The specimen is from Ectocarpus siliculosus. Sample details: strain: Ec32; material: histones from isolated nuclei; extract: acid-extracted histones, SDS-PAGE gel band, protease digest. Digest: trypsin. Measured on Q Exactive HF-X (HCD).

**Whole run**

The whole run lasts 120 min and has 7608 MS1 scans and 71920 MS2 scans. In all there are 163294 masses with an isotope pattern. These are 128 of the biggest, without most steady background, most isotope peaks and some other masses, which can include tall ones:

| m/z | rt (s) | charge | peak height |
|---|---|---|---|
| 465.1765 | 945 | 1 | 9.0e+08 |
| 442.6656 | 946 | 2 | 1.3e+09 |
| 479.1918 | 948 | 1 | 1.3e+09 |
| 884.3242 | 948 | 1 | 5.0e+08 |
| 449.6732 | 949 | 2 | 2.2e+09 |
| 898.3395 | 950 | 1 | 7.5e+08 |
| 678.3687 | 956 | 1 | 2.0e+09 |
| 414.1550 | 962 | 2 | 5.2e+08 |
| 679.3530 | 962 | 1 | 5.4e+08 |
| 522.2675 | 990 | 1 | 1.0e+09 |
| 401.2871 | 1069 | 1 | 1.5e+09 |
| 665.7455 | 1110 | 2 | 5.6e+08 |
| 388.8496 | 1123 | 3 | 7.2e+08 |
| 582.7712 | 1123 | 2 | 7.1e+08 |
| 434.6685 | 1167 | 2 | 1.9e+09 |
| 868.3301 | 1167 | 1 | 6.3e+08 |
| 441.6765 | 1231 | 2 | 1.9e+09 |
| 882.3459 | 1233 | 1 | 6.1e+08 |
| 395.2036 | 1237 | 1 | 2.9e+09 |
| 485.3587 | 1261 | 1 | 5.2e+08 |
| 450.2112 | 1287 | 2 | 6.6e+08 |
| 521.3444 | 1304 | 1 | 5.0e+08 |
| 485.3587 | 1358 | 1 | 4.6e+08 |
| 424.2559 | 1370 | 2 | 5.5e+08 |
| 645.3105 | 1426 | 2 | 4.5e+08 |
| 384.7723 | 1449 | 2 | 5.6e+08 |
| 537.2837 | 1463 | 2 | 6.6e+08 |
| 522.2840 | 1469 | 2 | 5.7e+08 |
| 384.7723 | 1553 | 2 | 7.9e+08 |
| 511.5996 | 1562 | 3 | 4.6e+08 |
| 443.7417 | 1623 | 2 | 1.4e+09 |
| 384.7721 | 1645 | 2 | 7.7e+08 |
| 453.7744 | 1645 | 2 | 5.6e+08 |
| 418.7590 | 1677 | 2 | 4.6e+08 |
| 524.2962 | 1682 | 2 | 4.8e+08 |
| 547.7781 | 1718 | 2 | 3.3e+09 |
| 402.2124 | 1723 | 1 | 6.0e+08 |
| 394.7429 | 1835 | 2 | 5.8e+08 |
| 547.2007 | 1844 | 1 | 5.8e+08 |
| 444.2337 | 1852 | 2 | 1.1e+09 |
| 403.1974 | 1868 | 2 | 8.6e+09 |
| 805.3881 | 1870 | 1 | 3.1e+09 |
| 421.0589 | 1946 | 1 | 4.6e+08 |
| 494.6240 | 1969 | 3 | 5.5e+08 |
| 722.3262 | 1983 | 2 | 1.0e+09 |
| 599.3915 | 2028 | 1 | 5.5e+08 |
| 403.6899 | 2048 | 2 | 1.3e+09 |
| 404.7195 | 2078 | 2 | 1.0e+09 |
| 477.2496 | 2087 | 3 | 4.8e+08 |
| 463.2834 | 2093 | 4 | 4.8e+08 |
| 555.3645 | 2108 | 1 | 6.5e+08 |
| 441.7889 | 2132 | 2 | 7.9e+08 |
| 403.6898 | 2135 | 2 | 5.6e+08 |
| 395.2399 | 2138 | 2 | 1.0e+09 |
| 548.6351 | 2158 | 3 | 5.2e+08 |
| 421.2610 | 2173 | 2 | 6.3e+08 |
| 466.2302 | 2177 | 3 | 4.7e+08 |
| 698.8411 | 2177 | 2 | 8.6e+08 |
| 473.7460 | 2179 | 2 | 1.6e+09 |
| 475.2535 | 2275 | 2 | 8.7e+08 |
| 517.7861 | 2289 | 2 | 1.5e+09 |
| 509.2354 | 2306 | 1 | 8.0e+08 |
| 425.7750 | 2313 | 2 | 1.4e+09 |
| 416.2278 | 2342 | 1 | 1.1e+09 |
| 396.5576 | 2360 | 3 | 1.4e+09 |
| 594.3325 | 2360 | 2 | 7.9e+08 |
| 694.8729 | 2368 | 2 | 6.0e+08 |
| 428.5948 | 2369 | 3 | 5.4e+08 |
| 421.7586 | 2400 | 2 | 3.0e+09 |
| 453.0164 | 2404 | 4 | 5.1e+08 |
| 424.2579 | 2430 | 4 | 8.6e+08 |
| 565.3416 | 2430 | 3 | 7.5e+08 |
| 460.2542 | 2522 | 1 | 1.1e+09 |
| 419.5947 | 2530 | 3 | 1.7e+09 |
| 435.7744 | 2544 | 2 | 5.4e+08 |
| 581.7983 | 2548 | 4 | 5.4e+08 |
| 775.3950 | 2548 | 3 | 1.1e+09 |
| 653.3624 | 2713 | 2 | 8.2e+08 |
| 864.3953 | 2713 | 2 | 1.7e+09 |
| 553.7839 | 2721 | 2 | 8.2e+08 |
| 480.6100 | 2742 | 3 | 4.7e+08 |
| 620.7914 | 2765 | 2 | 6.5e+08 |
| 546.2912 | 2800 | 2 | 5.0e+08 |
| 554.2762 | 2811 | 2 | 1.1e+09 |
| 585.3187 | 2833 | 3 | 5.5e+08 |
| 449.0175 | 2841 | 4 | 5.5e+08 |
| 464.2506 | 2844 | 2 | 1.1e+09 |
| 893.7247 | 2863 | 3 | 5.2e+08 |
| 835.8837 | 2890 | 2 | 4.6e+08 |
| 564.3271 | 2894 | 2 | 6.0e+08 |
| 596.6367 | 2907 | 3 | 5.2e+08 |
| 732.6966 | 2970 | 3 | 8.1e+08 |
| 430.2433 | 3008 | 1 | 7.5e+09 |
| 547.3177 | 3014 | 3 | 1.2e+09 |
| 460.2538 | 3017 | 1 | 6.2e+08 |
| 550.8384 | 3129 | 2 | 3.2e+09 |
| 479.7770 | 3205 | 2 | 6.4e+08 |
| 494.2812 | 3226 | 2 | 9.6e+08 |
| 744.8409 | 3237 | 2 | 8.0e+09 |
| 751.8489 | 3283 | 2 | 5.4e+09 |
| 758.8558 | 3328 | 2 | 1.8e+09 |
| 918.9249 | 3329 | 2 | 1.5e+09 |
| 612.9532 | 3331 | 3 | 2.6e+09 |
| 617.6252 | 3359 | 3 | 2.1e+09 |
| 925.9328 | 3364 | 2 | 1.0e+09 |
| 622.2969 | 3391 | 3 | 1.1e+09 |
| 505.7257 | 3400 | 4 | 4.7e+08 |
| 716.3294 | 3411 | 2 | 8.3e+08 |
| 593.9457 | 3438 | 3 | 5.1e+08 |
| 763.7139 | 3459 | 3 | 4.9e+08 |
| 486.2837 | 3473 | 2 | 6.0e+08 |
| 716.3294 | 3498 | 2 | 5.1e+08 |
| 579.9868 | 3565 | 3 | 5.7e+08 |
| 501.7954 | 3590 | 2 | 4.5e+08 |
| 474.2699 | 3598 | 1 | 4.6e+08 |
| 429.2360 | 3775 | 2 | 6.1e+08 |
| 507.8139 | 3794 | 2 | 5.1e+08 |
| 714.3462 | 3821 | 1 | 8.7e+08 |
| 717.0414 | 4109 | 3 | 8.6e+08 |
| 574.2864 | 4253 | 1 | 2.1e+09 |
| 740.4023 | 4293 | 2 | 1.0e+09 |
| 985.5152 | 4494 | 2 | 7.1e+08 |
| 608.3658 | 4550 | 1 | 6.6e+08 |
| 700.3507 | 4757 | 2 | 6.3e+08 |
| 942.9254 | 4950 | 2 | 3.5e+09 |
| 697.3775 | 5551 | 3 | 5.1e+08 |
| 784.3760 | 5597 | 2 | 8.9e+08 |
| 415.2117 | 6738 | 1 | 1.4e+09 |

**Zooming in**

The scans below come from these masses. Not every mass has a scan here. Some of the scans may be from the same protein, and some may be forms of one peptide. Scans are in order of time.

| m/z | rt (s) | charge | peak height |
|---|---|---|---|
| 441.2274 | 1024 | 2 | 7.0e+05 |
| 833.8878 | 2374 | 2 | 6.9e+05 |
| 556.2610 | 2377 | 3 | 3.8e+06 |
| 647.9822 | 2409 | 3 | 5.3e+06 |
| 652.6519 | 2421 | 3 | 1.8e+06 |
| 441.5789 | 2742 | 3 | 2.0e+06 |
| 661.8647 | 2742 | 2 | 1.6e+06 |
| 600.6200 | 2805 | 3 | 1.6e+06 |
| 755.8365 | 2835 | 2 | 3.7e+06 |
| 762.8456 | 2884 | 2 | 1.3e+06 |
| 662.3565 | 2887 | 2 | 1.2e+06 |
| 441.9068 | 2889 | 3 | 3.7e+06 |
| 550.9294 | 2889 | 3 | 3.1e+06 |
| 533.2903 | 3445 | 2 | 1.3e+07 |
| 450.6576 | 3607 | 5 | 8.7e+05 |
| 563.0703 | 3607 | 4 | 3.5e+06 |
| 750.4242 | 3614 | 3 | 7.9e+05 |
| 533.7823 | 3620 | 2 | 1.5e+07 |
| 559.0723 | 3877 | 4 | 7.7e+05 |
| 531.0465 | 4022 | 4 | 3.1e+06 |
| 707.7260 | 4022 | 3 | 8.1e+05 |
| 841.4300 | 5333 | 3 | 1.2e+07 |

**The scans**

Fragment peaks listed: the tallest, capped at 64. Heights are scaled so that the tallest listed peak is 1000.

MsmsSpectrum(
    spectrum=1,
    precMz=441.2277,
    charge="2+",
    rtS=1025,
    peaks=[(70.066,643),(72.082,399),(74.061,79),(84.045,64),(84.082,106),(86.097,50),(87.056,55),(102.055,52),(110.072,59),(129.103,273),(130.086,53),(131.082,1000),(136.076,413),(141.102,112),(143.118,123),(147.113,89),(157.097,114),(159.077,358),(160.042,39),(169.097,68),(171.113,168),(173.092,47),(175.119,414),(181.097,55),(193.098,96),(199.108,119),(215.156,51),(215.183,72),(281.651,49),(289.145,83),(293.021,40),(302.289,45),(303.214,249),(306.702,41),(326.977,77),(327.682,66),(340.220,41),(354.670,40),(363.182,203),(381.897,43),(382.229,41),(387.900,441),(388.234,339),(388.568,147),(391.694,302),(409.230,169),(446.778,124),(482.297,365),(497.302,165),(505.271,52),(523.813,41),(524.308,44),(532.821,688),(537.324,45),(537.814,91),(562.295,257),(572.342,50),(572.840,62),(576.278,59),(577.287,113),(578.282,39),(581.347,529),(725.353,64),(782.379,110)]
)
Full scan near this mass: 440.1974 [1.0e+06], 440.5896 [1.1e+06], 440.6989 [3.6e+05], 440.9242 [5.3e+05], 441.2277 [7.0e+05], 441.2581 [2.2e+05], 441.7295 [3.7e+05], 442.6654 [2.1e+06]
Matched peaks: {"175.119": "y1", "303.214": "y2", "505.271": "y4", "562.295": "y5", "281.651": "y5^2", "725.353": "y6", "363.182": "y6^2", "782.379": "y7", "391.694": "y7^2", "157.097": "b2", "354.670": "y6-17^2", "129.103": "a2", "72.082": "imm. V", "84.082": "imm. K-17", "136.076": "imm. Y"}
Suggested sequence: VGYGSDKR
Estimated confidence: 99%
Protein: Ribosomal protein L32 (Esi_0082_0012, D8LTG6)

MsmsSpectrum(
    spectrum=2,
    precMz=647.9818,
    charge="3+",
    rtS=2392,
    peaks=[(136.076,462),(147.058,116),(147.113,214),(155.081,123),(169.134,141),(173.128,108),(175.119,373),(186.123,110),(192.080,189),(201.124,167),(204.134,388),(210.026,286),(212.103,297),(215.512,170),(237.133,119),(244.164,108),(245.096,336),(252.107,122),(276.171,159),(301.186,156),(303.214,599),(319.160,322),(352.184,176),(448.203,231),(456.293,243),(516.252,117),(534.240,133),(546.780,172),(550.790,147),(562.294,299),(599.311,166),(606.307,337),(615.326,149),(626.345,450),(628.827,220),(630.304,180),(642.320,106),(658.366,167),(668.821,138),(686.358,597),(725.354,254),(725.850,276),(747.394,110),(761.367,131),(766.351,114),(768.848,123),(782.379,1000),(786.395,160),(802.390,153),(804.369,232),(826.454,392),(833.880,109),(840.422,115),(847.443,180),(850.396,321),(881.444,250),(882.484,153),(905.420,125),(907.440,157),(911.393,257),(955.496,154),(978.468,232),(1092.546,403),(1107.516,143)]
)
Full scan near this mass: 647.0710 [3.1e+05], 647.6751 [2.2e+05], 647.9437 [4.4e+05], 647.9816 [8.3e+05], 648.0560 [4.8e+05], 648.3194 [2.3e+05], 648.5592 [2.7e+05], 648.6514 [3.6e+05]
Relative to scan 1, the neutral mass is about 1060.48 Da heavier. The peaks in common include scan 1's y1, y2, y5, y6 and y7.
Matched peaks: {"175.119": "y1", "303.214": "y2", "562.294": "y5", "725.354": "y6", "782.379": "y7", "881.444": "y8", "1092.546": "y10", "546.780": "y10^2", "668.821": "y12^2", "833.880": "y15^2", "276.171": "b2", "606.307": "b5", "352.184": "b6^2", "850.396": "b7", "978.468": "y9-17", "786.395": "b7-64", "136.076": "imm. Y"}
Suggested sequence: FKGC[Carbamidomethyl]LPM[Oxidation]PNVGYGSDKR
Estimated confidence: 99%
Protein: Ribosomal protein L32 (Esi_0082_0012, D8LTG6)

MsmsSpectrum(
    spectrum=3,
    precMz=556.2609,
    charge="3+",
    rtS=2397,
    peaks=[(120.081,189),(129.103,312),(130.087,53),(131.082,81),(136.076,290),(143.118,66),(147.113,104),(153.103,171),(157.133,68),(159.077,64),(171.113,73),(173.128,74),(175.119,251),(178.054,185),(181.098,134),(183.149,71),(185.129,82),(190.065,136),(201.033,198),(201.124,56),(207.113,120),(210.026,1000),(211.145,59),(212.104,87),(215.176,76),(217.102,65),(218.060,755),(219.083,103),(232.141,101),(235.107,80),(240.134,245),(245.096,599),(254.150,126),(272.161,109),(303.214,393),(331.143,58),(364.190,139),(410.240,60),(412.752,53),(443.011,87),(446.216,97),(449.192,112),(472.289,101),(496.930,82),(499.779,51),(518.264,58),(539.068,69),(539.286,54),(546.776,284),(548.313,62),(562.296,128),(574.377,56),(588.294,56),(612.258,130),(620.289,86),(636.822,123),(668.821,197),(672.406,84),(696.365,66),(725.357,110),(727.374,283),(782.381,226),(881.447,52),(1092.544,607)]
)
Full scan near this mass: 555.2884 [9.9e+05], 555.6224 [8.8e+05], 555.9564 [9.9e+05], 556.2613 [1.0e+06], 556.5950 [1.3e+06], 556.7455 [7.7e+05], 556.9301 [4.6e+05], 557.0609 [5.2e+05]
Relative to scan 2, this peptide measures about 275.16 Da lighter. Shared peaks include scan 2's y2, y5, y6, y7, y8, y10, y10^2 and y12^2. Moved by the same mass: that scan's b5 to 331.143 (b3 here).
Matched peaks: {"175.119": "y1", "303.214": "y2", "562.296": "y5", "725.357": "y6", "782.381": "y7", "881.447": "y8", "1092.544": "y10", "546.776": "y10^2", "620.289": "y11^2", "668.821": "y12^2", "446.216": "y12^3", "218.060": "b2", "331.143": "b3", "588.294": "y11-64^2", "636.822": "y12-64^2", "190.065": "a2", "136.076": "imm. Y"}
Suggested sequence: GC[Carbamidomethyl]LPM[Oxidation]PNVGYGSDKR
Estimated confidence: 99%
Protein: Ribosomal protein L32 (Esi_0082_0012, D8LTG6)

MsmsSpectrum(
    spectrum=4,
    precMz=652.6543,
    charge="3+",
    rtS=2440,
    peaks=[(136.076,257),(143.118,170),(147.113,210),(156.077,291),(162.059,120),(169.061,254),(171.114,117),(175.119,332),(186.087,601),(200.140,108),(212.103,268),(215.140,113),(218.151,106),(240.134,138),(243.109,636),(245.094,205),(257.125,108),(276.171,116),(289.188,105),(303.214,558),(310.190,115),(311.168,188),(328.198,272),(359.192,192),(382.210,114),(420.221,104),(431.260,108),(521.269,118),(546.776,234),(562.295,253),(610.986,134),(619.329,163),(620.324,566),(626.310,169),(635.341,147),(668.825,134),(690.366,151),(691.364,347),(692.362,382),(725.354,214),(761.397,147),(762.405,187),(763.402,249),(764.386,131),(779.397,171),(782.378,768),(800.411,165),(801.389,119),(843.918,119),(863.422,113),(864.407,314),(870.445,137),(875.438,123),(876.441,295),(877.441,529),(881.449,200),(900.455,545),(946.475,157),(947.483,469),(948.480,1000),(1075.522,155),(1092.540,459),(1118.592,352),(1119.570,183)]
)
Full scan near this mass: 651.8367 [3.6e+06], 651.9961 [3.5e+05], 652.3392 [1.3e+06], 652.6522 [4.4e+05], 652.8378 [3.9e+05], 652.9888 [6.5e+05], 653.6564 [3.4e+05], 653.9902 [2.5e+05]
Relative to scan 2, the neutral mass is about 14.02 Da heavier. The peaks in common include that scan's y2, y5, y6, y7, y8, y10, y10^2 and y12^2. Shifted by that mass, divided by the ion's charge: scan 2's b5 to 620.324, b6^2 to 359.192, b7 to 864.407.
Matched peaks: {"175.119": "y1", "303.214": "y2", "562.295": "y5", "725.354": "y6", "782.378": "y7", "881.449": "y8", "1092.540": "y10", "546.776": "y10^2", "668.825": "y12^2", "620.324": "b5", "359.192": "b6^2", "864.407": "b7", "800.411": "b7-64", "136.076": "imm. Y"}
Suggested sequence: FK[Methyl]GC[Carbamidomethyl]LPM[Oxidation]PNVGYGSDKR
Estimated confidence: 99%
Protein: Ribosomal protein L32 (Esi_0082_0012, D8LTG6)

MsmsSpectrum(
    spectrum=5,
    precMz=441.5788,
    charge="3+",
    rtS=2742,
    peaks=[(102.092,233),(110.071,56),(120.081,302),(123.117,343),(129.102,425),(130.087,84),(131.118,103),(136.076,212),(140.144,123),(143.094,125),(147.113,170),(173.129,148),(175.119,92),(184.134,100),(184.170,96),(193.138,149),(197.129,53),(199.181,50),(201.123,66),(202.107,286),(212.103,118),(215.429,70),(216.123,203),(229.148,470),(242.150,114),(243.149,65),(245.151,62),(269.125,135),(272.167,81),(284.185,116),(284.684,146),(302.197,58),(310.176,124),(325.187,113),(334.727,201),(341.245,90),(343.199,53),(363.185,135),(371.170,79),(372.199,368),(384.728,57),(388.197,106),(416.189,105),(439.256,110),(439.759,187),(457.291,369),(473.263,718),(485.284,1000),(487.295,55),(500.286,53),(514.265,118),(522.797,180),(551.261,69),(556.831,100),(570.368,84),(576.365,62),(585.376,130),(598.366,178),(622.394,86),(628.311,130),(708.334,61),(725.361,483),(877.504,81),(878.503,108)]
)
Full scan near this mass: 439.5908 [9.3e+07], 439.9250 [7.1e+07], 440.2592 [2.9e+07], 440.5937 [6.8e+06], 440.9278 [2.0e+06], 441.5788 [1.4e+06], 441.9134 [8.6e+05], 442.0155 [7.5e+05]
Matched peaks: {"147.113": "y1", "310.176": "y2", "514.265": "y4", "628.311": "y5", "725.361": "y6", "363.185": "y6^2", "372.199": "b3", "485.284": "b4", "243.149": "b4^2", "598.366": "b5", "129.102": "y1-18", "130.087": "y1-17", "708.334": "y6-17", "457.291": "a4", "269.125": "internal-PNG", "325.187": "internal-LPN", "120.081": "imm. F", "136.076": "imm. Y"}
Suggested sequence: TRNILPNGFYK
Estimated confidence: 99%
Protein: Ribosomal protein L32 (Esi_0082_0012, D8LTG6)

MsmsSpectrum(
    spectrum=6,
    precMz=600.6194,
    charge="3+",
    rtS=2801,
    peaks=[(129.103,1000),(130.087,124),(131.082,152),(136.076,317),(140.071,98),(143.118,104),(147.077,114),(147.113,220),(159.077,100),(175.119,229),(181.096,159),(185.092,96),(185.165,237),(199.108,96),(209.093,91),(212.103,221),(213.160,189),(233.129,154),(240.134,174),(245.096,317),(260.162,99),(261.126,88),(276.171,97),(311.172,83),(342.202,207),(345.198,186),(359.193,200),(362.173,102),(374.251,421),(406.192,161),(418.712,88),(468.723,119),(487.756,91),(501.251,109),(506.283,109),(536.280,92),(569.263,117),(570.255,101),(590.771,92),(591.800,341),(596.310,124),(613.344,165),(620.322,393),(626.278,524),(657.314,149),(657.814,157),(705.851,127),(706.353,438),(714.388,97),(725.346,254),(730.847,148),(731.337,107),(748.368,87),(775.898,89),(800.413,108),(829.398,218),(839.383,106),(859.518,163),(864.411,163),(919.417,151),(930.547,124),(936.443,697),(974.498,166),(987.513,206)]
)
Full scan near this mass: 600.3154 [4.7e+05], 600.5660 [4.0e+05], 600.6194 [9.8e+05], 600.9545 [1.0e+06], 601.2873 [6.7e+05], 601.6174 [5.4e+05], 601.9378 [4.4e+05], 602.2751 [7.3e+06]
Against scan 4, the neutral mass is about 156.10 Da lighter. The peaks in common include scan 4's b5, b6^2 and b7. Moved by the same mass: scan 4's y2 to 147.113 (y1 here), y5 to 406.192 (y4 here), y6 to 569.263 (y5 here), y7 to 626.278 (y6 here), y8 to 725.346 (y7 here).
Matched peaks: {"147.113": "y1", "406.192": "y4", "569.263": "y5", "626.278": "y6", "725.346": "y7", "839.383": "y8", "936.443": "y9", "468.723": "y9^2", "590.771": "y11^2", "620.322": "b5", "359.193": "b6^2", "864.411": "b7", "129.103": "y1-18", "130.087": "y1-17", "919.417": "y9-17", "800.413": "b7-64", "311.172": "internal-PNV", "136.076": "imm. Y"}
Suggested sequence: FK[Methyl]GC[Carbamidomethyl]LPM[Oxidation]PNVGYGSDK
Estimated confidence: 99%
Protein: Ribosomal protein L32 (Esi_0082_0012, D8LTG6)

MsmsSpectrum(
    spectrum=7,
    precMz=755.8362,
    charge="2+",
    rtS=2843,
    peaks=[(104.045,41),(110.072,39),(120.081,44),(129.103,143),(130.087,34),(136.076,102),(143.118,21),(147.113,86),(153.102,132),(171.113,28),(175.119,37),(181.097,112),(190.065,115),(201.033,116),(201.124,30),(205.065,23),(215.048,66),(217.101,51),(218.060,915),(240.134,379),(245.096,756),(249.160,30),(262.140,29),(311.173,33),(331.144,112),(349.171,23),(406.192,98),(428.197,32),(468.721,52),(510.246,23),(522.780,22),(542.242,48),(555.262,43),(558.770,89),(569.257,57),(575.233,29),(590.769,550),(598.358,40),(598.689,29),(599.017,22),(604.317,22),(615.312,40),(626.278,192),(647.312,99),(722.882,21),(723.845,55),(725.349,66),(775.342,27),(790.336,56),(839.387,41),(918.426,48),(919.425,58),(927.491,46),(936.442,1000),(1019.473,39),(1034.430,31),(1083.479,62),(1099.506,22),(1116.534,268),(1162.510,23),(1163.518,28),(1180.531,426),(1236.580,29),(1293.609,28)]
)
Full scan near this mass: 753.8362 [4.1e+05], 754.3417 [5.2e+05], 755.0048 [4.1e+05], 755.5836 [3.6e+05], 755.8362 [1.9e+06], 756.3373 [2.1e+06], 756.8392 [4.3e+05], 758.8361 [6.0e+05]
Relative to scan 3, the neutral mass is about 156.10 Da lighter. The peaks in common include that scan's b2 and b3. Moved by the same mass: scan 3's y2 to 147.113 (y1 here), y5 to 406.192 (y4 here), y6 to 569.257 (y5 here), y7 to 626.278 (y6 here), y8 to 725.349 (y7 here).
Matched peaks: {"147.113": "y1", "262.140": "y2", "349.171": "y3", "406.192": "y4", "569.257": "y5", "626.278": "y6", "725.349": "y7", "839.387": "y8", "936.442": "y9", "468.721": "y9^2", "1083.479": "y10", "542.242": "y10^2", "1180.531": "y11", "590.769": "y11^2", "1293.609": "y12", "647.312": "y12^2", "218.060": "b2", "331.144": "b3", "428.197": "b4", "575.233": "b5", "1162.510": "b11", "129.103": "y1-18", "130.087": "y1-17", "918.426": "y9-18", "919.425": "y9-17", "1019.473": "y10-64", "510.246": "y10-64^2", "1116.534": "y11-64", "558.770": "y11-64^2", "615.312": "y12-64^2", "190.065": "a2", "217.101": "internal-PM[Oxidation]-28", "245.096": "internal-PM[Oxidation]", "311.173": "internal-PNV", "555.262": "internal-PM[Oxidation]PNV", "136.076": "imm. Y", "1163.518": "b11+i"}
Suggested sequence: GC[Carbamidomethyl]LPM[Oxidation]PNVGYGSDK
Estimated confidence: 99%
Protein: Ribosomal protein L32 (Esi_0082_0012, D8LTG6)

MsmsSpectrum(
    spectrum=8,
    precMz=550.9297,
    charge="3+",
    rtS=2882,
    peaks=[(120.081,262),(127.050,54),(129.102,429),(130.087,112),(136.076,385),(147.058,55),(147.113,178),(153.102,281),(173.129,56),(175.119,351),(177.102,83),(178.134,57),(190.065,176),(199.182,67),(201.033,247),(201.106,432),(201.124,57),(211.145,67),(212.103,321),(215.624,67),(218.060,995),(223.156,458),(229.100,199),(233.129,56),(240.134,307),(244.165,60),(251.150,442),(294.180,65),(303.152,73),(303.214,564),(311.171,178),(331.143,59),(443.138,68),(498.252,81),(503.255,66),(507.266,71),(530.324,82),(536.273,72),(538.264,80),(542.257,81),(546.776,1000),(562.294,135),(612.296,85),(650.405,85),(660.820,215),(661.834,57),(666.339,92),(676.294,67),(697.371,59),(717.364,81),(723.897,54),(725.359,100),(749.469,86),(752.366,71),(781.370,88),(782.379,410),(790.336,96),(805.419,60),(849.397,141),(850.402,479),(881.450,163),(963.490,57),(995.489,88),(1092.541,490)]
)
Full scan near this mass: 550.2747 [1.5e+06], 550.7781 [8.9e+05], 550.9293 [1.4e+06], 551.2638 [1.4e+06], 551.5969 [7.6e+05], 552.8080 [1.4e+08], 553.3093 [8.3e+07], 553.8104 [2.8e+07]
Against scan 3, the neutral mass is about 15.99 Da lighter. The peaks in common include scan 3's y1, y2, y5, y6, y7, y8, y10 and y10^2. Moved by the same mass, divided by the ion's charge: scan 3's y11^2 to 612.296, y12^2 to 660.820.
Matched peaks: {"175.119": "y1", "303.214": "y2", "562.294": "y5", "725.359": "y6", "782.379": "y7", "881.450": "y8", "995.489": "y9", "498.252": "y9^2", "1092.541": "y10", "546.776": "y10^2", "612.296": "y11^2", "660.820": "y12^2", "717.364": "y13^2", "218.060": "b2", "331.143": "b3", "538.264": "y10-17^2", "190.065": "a2", "303.152": "a3", "201.106": "internal-PM-28", "211.145": "internal-LP", "212.103": "internal-PN", "229.100": "internal-PM", "311.171": "internal-PNV", "136.076": "imm. Y"}
Suggested sequence: GC[Carbamidomethyl]LPMPNVGYGSDKR
Estimated confidence: 99%
Protein: Ribosomal protein L32 (Esi_0082_0012, D8LTG6)

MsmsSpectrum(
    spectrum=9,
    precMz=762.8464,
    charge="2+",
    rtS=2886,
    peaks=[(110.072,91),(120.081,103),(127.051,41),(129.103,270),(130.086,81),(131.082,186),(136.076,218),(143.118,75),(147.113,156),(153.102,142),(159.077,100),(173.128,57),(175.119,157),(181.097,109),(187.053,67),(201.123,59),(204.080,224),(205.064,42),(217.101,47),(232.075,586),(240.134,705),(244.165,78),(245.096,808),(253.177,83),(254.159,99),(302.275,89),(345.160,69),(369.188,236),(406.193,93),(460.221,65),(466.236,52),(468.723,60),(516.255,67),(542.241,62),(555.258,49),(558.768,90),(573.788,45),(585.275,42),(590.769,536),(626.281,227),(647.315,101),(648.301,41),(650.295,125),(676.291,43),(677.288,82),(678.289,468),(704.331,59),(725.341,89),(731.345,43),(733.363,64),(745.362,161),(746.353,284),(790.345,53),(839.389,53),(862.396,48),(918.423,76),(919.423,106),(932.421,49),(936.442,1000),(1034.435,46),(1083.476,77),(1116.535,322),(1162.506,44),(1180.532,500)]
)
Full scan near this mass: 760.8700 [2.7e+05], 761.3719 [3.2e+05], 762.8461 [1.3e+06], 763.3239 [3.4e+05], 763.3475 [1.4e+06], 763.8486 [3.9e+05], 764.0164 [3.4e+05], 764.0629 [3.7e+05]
Against scan 7, the neutral mass is about 14.02 Da heavier. Shared peaks include that scan's y8, y9, y9^2, y10, y10^2, y11, y11^2 and y12^2. Shifted by that mass: scan 7's b2 to 232.075, b3 to 345.160.
Matched peaks: {"147.113": "y1", "406.193": "y4", "626.281": "y6", "725.341": "y7", "839.389": "y8", "936.442": "y9", "468.723": "y9^2", "1083.476": "y10", "542.241": "y10^2", "1180.532": "y11", "590.769": "y11^2", "647.315": "y12^2", "232.075": "b2", "345.160": "b3", "129.103": "y1-18", "130.086": "y1-17", "918.423": "y9-18", "919.423": "y9-17", "1116.535": "y11-64", "558.768": "y11-64^2", "204.080": "a2", "217.101": "internal-PM[Oxidation]-28", "245.096": "internal-PM[Oxidation]", "555.258": "internal-PM[Oxidation]PNV", "136.076": "imm. Y"}
Suggested sequence: GC[Propionamide]LPM[Oxidation]PNVGYGSDK
Estimated confidence: 75%
Competing matches: none of these [25%]
Protein: Ribosomal protein L32 (Esi_0082_0012, D8LTG6), if the peptide is right

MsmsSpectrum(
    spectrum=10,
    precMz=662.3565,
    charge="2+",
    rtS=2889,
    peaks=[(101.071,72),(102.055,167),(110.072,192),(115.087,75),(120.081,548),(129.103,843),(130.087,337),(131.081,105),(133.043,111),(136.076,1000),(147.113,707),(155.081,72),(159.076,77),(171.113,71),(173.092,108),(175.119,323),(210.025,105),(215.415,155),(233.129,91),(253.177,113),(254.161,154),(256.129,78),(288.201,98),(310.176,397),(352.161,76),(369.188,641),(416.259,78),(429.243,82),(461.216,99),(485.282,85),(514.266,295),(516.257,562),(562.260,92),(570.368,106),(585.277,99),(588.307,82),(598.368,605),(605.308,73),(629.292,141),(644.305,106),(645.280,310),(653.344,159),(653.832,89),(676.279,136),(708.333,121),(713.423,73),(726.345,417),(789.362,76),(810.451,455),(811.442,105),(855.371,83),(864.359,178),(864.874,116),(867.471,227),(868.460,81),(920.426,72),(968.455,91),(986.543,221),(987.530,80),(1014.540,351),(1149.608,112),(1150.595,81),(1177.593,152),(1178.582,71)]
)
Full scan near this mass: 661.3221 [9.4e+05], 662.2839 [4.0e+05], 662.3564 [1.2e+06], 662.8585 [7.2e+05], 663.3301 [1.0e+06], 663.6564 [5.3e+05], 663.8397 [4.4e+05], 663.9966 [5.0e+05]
Compared with scan 5, the neutral mass is about 0.98 Da heavier. Recurring here: scan 5's b4, b5, y1, y2 and y4. Shifted by that mass: that scan's y5 to 629.292, y6 to 726.345.
Matched peaks: {"147.113": "y1", "310.176": "y2", "514.266": "y4", "629.292": "y5", "726.345": "y6", "485.282": "b4", "598.368": "b5", "810.451": "b7", "867.471": "b8", "1014.540": "b9", "1177.593": "b10", "129.103": "y1-18", "130.087": "y1-17", "570.368": "a5", "986.543": "a9", "1149.608": "a10", "653.344": "parent-18^2", "120.081": "imm. F", "136.076": "imm. Y"}
Suggested sequence: TRNILPN[Deamidated]GFYK
Estimated confidence: 99%
Protein: Ribosomal protein L32 (Esi_0082_0012, D8LTG6)

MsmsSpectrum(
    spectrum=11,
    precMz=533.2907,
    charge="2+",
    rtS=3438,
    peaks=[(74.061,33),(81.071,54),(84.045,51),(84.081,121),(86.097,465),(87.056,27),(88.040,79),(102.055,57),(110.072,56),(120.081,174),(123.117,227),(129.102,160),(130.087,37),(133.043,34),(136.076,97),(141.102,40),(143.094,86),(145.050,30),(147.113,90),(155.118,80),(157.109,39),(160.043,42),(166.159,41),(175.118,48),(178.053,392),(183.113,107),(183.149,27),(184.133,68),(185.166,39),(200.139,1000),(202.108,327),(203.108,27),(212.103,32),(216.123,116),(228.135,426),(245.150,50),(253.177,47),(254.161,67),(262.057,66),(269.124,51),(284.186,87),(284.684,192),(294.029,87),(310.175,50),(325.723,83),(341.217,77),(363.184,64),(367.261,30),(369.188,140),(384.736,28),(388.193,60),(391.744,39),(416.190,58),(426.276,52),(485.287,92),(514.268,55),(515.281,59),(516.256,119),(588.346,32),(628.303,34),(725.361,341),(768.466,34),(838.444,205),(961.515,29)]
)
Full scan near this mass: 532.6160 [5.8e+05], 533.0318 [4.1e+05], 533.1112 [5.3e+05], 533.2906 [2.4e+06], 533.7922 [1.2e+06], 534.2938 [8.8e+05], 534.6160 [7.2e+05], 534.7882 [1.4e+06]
Against scan 5, this peptide measures about 257.15 Da lighter. Shared peaks include scan 5's y1, y2, y4, y5, y6 and y6^2. Shifted by that mass: scan 5's b4 to 228.135 (b2 here), b5 to 341.217 (b3 here).
Matched peaks: {"147.113": "y1", "310.175": "y2", "514.268": "y4", "628.303": "y5", "725.361": "y6", "363.184": "y6^2", "838.444": "y7", "228.135": "b2", "341.217": "b3", "129.102": "y1-18", "130.087": "y1-17", "87.056": "a1", "200.139": "a2", "212.103": "internal-PN", "269.124": "internal-PNG", "416.190": "internal-PNGF", "84.081": "imm. K-17", "86.097": "imm. L/I", "120.081": "imm. F", "136.076": "imm. Y"}
Suggested sequence: NILPNGFYK
Estimated confidence: 99%
Protein: Ribosomal protein L32 (Esi_0082_0012, D8LTG6)

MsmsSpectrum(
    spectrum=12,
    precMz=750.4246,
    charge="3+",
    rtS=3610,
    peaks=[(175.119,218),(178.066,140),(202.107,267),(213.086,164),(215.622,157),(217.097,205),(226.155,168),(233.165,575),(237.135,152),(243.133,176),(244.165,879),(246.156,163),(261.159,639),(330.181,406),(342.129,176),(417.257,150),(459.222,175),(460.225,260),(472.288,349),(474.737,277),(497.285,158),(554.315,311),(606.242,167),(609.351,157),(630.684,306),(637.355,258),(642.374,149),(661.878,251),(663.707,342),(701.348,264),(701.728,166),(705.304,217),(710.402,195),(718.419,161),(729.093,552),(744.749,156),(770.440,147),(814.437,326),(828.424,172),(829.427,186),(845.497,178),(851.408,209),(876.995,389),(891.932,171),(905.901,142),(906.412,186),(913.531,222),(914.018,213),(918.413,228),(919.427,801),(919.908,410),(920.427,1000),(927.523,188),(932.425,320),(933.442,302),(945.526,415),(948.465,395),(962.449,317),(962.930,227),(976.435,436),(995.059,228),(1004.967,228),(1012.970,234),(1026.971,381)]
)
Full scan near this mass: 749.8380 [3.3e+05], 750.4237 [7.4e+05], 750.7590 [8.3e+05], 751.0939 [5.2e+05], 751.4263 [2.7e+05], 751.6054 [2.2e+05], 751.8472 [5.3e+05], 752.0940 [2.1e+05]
Matched peaks: {"417.257": "y3", "554.315": "y4", "701.348": "y5", "814.437": "y6", "927.523": "y7", "770.440": "y12^2", "876.995": "y14^2", "945.526": "y15^2", "630.684": "y15^3", "995.059": "y16^2", "663.707": "y16^3", "261.159": "b2", "497.285": "b4", "710.402": "b6", "661.878": "b11^2", "718.419": "b12^2", "637.355": "y5-64", "913.531": "y15-64^2", "233.165": "a2", "729.093": "parent-64^3", "744.749": "parent-17^3"}
Suggested sequence: FLVHNVKELELLLM[Oxidation]HNRK
Estimated confidence: 99%
Protein: Ribosomal protein L32 (Esi_0082_0012, D8LTG6)

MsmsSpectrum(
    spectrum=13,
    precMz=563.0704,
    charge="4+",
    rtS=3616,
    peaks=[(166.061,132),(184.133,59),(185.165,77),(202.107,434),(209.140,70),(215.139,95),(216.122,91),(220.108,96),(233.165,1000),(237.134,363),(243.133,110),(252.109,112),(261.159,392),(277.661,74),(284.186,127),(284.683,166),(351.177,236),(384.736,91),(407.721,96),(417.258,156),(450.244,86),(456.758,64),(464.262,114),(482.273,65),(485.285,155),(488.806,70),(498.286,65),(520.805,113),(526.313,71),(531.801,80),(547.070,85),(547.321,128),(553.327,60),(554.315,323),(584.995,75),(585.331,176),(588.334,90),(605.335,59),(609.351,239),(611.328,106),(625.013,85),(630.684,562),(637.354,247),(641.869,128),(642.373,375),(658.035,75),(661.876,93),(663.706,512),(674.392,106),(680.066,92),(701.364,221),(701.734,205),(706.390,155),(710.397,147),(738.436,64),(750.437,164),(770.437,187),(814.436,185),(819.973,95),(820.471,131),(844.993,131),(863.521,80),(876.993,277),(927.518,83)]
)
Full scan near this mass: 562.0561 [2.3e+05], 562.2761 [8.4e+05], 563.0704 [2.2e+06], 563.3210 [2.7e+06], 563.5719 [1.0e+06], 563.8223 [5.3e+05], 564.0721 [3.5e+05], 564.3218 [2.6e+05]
The same neutral mass as scan 12, at another charge and at about the same time. Recurring here: scan 12's y3, y4, y6, y7, y12^2, y14^2, y15^3 and y16^3.
Matched peaks: {"417.258": "y3", "554.315": "y4", "277.661": "y4^2", "351.177": "y5^2", "814.436": "y6", "407.721": "y6^2", "927.518": "y7", "464.262": "y7^2", "520.805": "y8^2", "585.331": "y9^2", "641.869": "y10^2", "706.390": "y11^2", "770.437": "y12^2", "819.973": "y13^2", "876.993": "y14^2", "584.995": "y14^3", "630.684": "y15^3", "663.706": "y16^3", "261.159": "b2", "611.328": "b5", "710.397": "b6", "605.335": "b10^2", "661.876": "b11^2", "637.354": "y5-64", "750.437": "y6-64", "863.521": "y7-64", "488.806": "y8-64^2", "553.327": "y9-64^2", "674.392": "y11-64^2", "738.436": "y12-64^2", "844.993": "y14-64^2", "233.165": "a2", "547.070": "parent-64^4", "209.140": "internal-VH-28", "215.139": "internal-EL-28", "237.134": "internal-VH", "243.133": "internal-EL", "252.109": "internal-HN", "450.244": "internal-VHNV", "547.321": "parent-64^4+i", "820.471": "y13^2+i"}
Suggested sequence: FLVHNVKELELLLM[Oxidation]HNRK
Estimated confidence: 99%
Protein: Ribosomal protein L32 (Esi_0082_0012, D8LTG6)

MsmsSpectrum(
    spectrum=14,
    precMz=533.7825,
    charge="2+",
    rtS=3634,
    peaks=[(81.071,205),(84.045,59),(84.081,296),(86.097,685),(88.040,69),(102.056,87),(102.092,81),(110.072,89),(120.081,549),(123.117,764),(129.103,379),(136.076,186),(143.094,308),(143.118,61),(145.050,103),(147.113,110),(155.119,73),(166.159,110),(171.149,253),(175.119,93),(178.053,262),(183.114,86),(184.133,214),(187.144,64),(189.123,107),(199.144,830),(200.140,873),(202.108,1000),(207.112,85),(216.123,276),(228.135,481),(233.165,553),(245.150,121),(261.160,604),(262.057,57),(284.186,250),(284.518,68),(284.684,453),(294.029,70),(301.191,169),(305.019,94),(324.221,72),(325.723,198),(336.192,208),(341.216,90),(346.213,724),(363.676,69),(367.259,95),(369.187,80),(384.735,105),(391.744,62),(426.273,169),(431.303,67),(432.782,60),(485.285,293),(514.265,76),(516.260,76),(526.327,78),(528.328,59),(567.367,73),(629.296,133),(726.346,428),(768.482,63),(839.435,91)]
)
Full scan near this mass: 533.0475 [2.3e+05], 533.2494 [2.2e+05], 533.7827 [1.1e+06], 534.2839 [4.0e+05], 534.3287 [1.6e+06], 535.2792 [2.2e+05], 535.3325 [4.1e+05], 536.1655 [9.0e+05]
Relative to scan 11, the neutral mass is about 0.98 Da heavier. Shared peaks include that scan's b2, b3, y1 and y4. Shifted by that mass, divided by the ion's charge: that scan's y5 to 629.296, y6 to 726.346, y6^2 to 363.676, y7 to 839.435.
Matched peaks: {"147.113": "y1", "514.265": "y4", "629.296": "y5", "726.346": "y6", "363.676": "y6^2", "839.435": "y7", "228.135": "b2", "341.216": "b3", "129.103": "y1-18", "200.140": "a2", "84.081": "imm. K-17", "86.097": "imm. L/I", "120.081": "imm. F", "136.076": "imm. Y"}
Suggested sequence: NILPN[Deamidated]GFYK
Estimated confidence: 70%
Competing matches: none of these [30%]
Protein: Ribosomal protein L32 (Esi_0082_0012, D8LTG6), if the peptide is right

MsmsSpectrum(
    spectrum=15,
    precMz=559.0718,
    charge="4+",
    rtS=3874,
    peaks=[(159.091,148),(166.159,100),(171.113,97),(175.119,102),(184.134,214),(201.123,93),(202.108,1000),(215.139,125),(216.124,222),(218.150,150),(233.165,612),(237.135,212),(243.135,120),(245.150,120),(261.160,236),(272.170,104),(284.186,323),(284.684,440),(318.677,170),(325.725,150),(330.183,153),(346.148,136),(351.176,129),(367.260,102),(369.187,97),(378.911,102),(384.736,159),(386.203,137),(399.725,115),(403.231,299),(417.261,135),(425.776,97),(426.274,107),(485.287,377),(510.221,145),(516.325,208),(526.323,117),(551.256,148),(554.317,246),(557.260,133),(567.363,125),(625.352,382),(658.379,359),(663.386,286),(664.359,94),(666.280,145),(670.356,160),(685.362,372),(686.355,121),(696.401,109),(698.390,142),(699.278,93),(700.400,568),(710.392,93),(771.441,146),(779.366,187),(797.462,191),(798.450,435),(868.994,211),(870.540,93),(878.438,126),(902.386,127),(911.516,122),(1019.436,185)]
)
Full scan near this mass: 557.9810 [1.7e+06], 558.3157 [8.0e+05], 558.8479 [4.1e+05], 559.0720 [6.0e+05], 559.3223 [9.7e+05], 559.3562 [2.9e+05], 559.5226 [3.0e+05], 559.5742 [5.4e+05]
Compared with scan 12, the neutral mass is about 15.99 Da lighter. Shared peaks include scan 12's b2, b6, y3 and y4. Moved by the same mass, divided by the ion's charge: scan 12's y5 to 685.362, y6 to 798.450, y7 to 911.516, y14^2 to 868.994, y15^3 to 625.352.
Matched peaks: {"417.261": "y3", "554.317": "y4", "685.362": "y5", "798.450": "y6", "399.725": "y6^2", "911.516": "y7", "698.390": "y11^2", "868.994": "y14^2", "625.352": "y15^3", "658.379": "y16^3", "261.160": "b2", "710.392": "b6", "696.401": "b17^3", "233.165": "a2", "351.176": "internal-VHN"}
Suggested sequence: FLVHNVKELELLLMHNRK
Estimated confidence: 99%
Protein: Ribosomal protein L32 (Esi_0082_0012, D8LTG6)

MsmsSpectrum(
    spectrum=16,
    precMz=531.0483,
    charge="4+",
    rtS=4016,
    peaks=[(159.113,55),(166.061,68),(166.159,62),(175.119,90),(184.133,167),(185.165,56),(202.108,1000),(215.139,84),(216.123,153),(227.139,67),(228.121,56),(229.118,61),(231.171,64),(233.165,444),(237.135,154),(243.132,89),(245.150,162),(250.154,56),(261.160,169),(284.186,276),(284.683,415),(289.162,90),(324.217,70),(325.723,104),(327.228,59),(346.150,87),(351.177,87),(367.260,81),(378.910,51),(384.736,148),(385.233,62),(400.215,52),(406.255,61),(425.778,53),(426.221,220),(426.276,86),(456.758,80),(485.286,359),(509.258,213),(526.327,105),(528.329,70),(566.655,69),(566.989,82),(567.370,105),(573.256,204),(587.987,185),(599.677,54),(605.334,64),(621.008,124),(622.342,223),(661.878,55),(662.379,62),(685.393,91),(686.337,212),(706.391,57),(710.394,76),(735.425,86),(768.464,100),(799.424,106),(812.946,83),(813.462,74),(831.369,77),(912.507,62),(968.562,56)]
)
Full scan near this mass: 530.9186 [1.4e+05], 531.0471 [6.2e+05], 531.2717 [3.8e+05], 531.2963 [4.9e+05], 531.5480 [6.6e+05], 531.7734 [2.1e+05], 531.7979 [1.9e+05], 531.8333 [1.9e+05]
Compared with scan 12, this peptide measures about 128.09 Da lighter. Recurring here: that scan's b2, b6 and b11^2. Shifted by that mass: that scan's y3 to 289.162 (y2 here), y4 to 426.221 (y3 here), y5 to 573.256 (y4 here), y6 to 686.337 (y5 here), y7 to 799.424 (y6 here).
Matched peaks: {"175.119": "y1", "289.162": "y2", "426.221": "y3", "573.256": "y4", "686.337": "y5", "799.424": "y6", "400.215": "y6^2", "912.507": "y7", "456.758": "y7^2", "706.391": "y11^2", "812.946": "y13^2", "587.987": "y14^3", "621.008": "y15^3", "261.160": "b2", "710.394": "b6", "605.334": "b10^2", "661.878": "b11^2", "509.258": "y4-64", "622.342": "y5-64", "735.425": "y6-64", "233.165": "a2", "351.177": "internal-VHN", "662.379": "b11^2+i"}
Suggested sequence: FLVHNVKELELLLM[Oxidation]HNR
Estimated confidence: 99%
Protein: Ribosomal protein L32 (Esi_0082_0012, D8LTG6)

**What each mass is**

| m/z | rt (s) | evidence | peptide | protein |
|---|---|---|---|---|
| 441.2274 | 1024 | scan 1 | VGYGSDKR | Ribosomal protein L32 (D8LTG6) |
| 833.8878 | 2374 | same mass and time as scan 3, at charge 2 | GC[Carbamidomethyl]LPM[Oxidation]PNVGYGSDKR | Ribosomal protein L32 (D8LTG6) |
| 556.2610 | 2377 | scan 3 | GC[Carbamidomethyl]LPM[Oxidation]PNVGYGSDKR | Ribosomal protein L32 (D8LTG6) |
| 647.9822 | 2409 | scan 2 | FKGC[Carbamidomethyl]LPM[Oxidation]PNVGYGSDKR | Ribosomal protein L32 (D8LTG6) |
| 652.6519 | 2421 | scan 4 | FK[Methyl]GC[Carbamidomethyl]LPM[Oxidation]PNVGYGSDKR | Ribosomal protein L32 (D8LTG6) |
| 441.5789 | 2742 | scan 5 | TRNILPNGFYK | Ribosomal protein L32 (D8LTG6) |
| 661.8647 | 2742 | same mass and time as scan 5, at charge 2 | TRNILPNGFYK | Ribosomal protein L32 (D8LTG6) |
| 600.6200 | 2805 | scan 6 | FK[Methyl]GC[Carbamidomethyl]LPM[Oxidation]PNVGYGSDK | Ribosomal protein L32 (D8LTG6) |
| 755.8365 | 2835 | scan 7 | GC[Carbamidomethyl]LPM[Oxidation]PNVGYGSDK | Ribosomal protein L32 (D8LTG6) |
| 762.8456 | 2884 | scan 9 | GC[Propionamide]LPM[Oxidation]PNVGYGSDK (uncertain) | Ribosomal protein L32 (D8LTG6), if the peptide is right |
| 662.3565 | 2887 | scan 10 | TRNILPN[Deamidated]GFYK | Ribosomal protein L32 (D8LTG6) |
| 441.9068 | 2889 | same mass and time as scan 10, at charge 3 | TRNILPN[Deamidated]GFYK | Ribosomal protein L32 (D8LTG6) |
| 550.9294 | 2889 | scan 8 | GC[Carbamidomethyl]LPMPNVGYGSDKR | Ribosomal protein L32 (D8LTG6) |
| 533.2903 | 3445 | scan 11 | NILPNGFYK | Ribosomal protein L32 (D8LTG6) |
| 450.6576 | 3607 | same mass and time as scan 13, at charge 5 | FLVHNVKELELLLM[Oxidation]HNRK | Ribosomal protein L32 (D8LTG6) |
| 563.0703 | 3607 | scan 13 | FLVHNVKELELLLM[Oxidation]HNRK | Ribosomal protein L32 (D8LTG6) |
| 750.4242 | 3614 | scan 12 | FLVHNVKELELLLM[Oxidation]HNRK | Ribosomal protein L32 (D8LTG6) |
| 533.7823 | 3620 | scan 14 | NILPN[Deamidated]GFYK (uncertain) | Ribosomal protein L32 (D8LTG6), if the peptide is right |
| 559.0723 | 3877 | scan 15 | FLVHNVKELELLLMHNRK | Ribosomal protein L32 (D8LTG6) |
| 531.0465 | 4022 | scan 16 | FLVHNVKELELLLM[Oxidation]HNR | Ribosomal protein L32 (D8LTG6) |
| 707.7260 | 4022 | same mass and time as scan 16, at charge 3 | FLVHNVKELELLLM[Oxidation]HNR | Ribosomal protein L32 (D8LTG6) |
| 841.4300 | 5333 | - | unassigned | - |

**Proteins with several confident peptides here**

- Scans 1, 2, 3, 4, 5, 6, 7, 8, 10, 11, 12, 13, 15 and 16: 9 peptides of Ribosomal protein L32 (Esi_0082_0012, D8LTG6). These scans cover residues 50-95 of its 136 residues. Scans 9 and 14 may belong here too.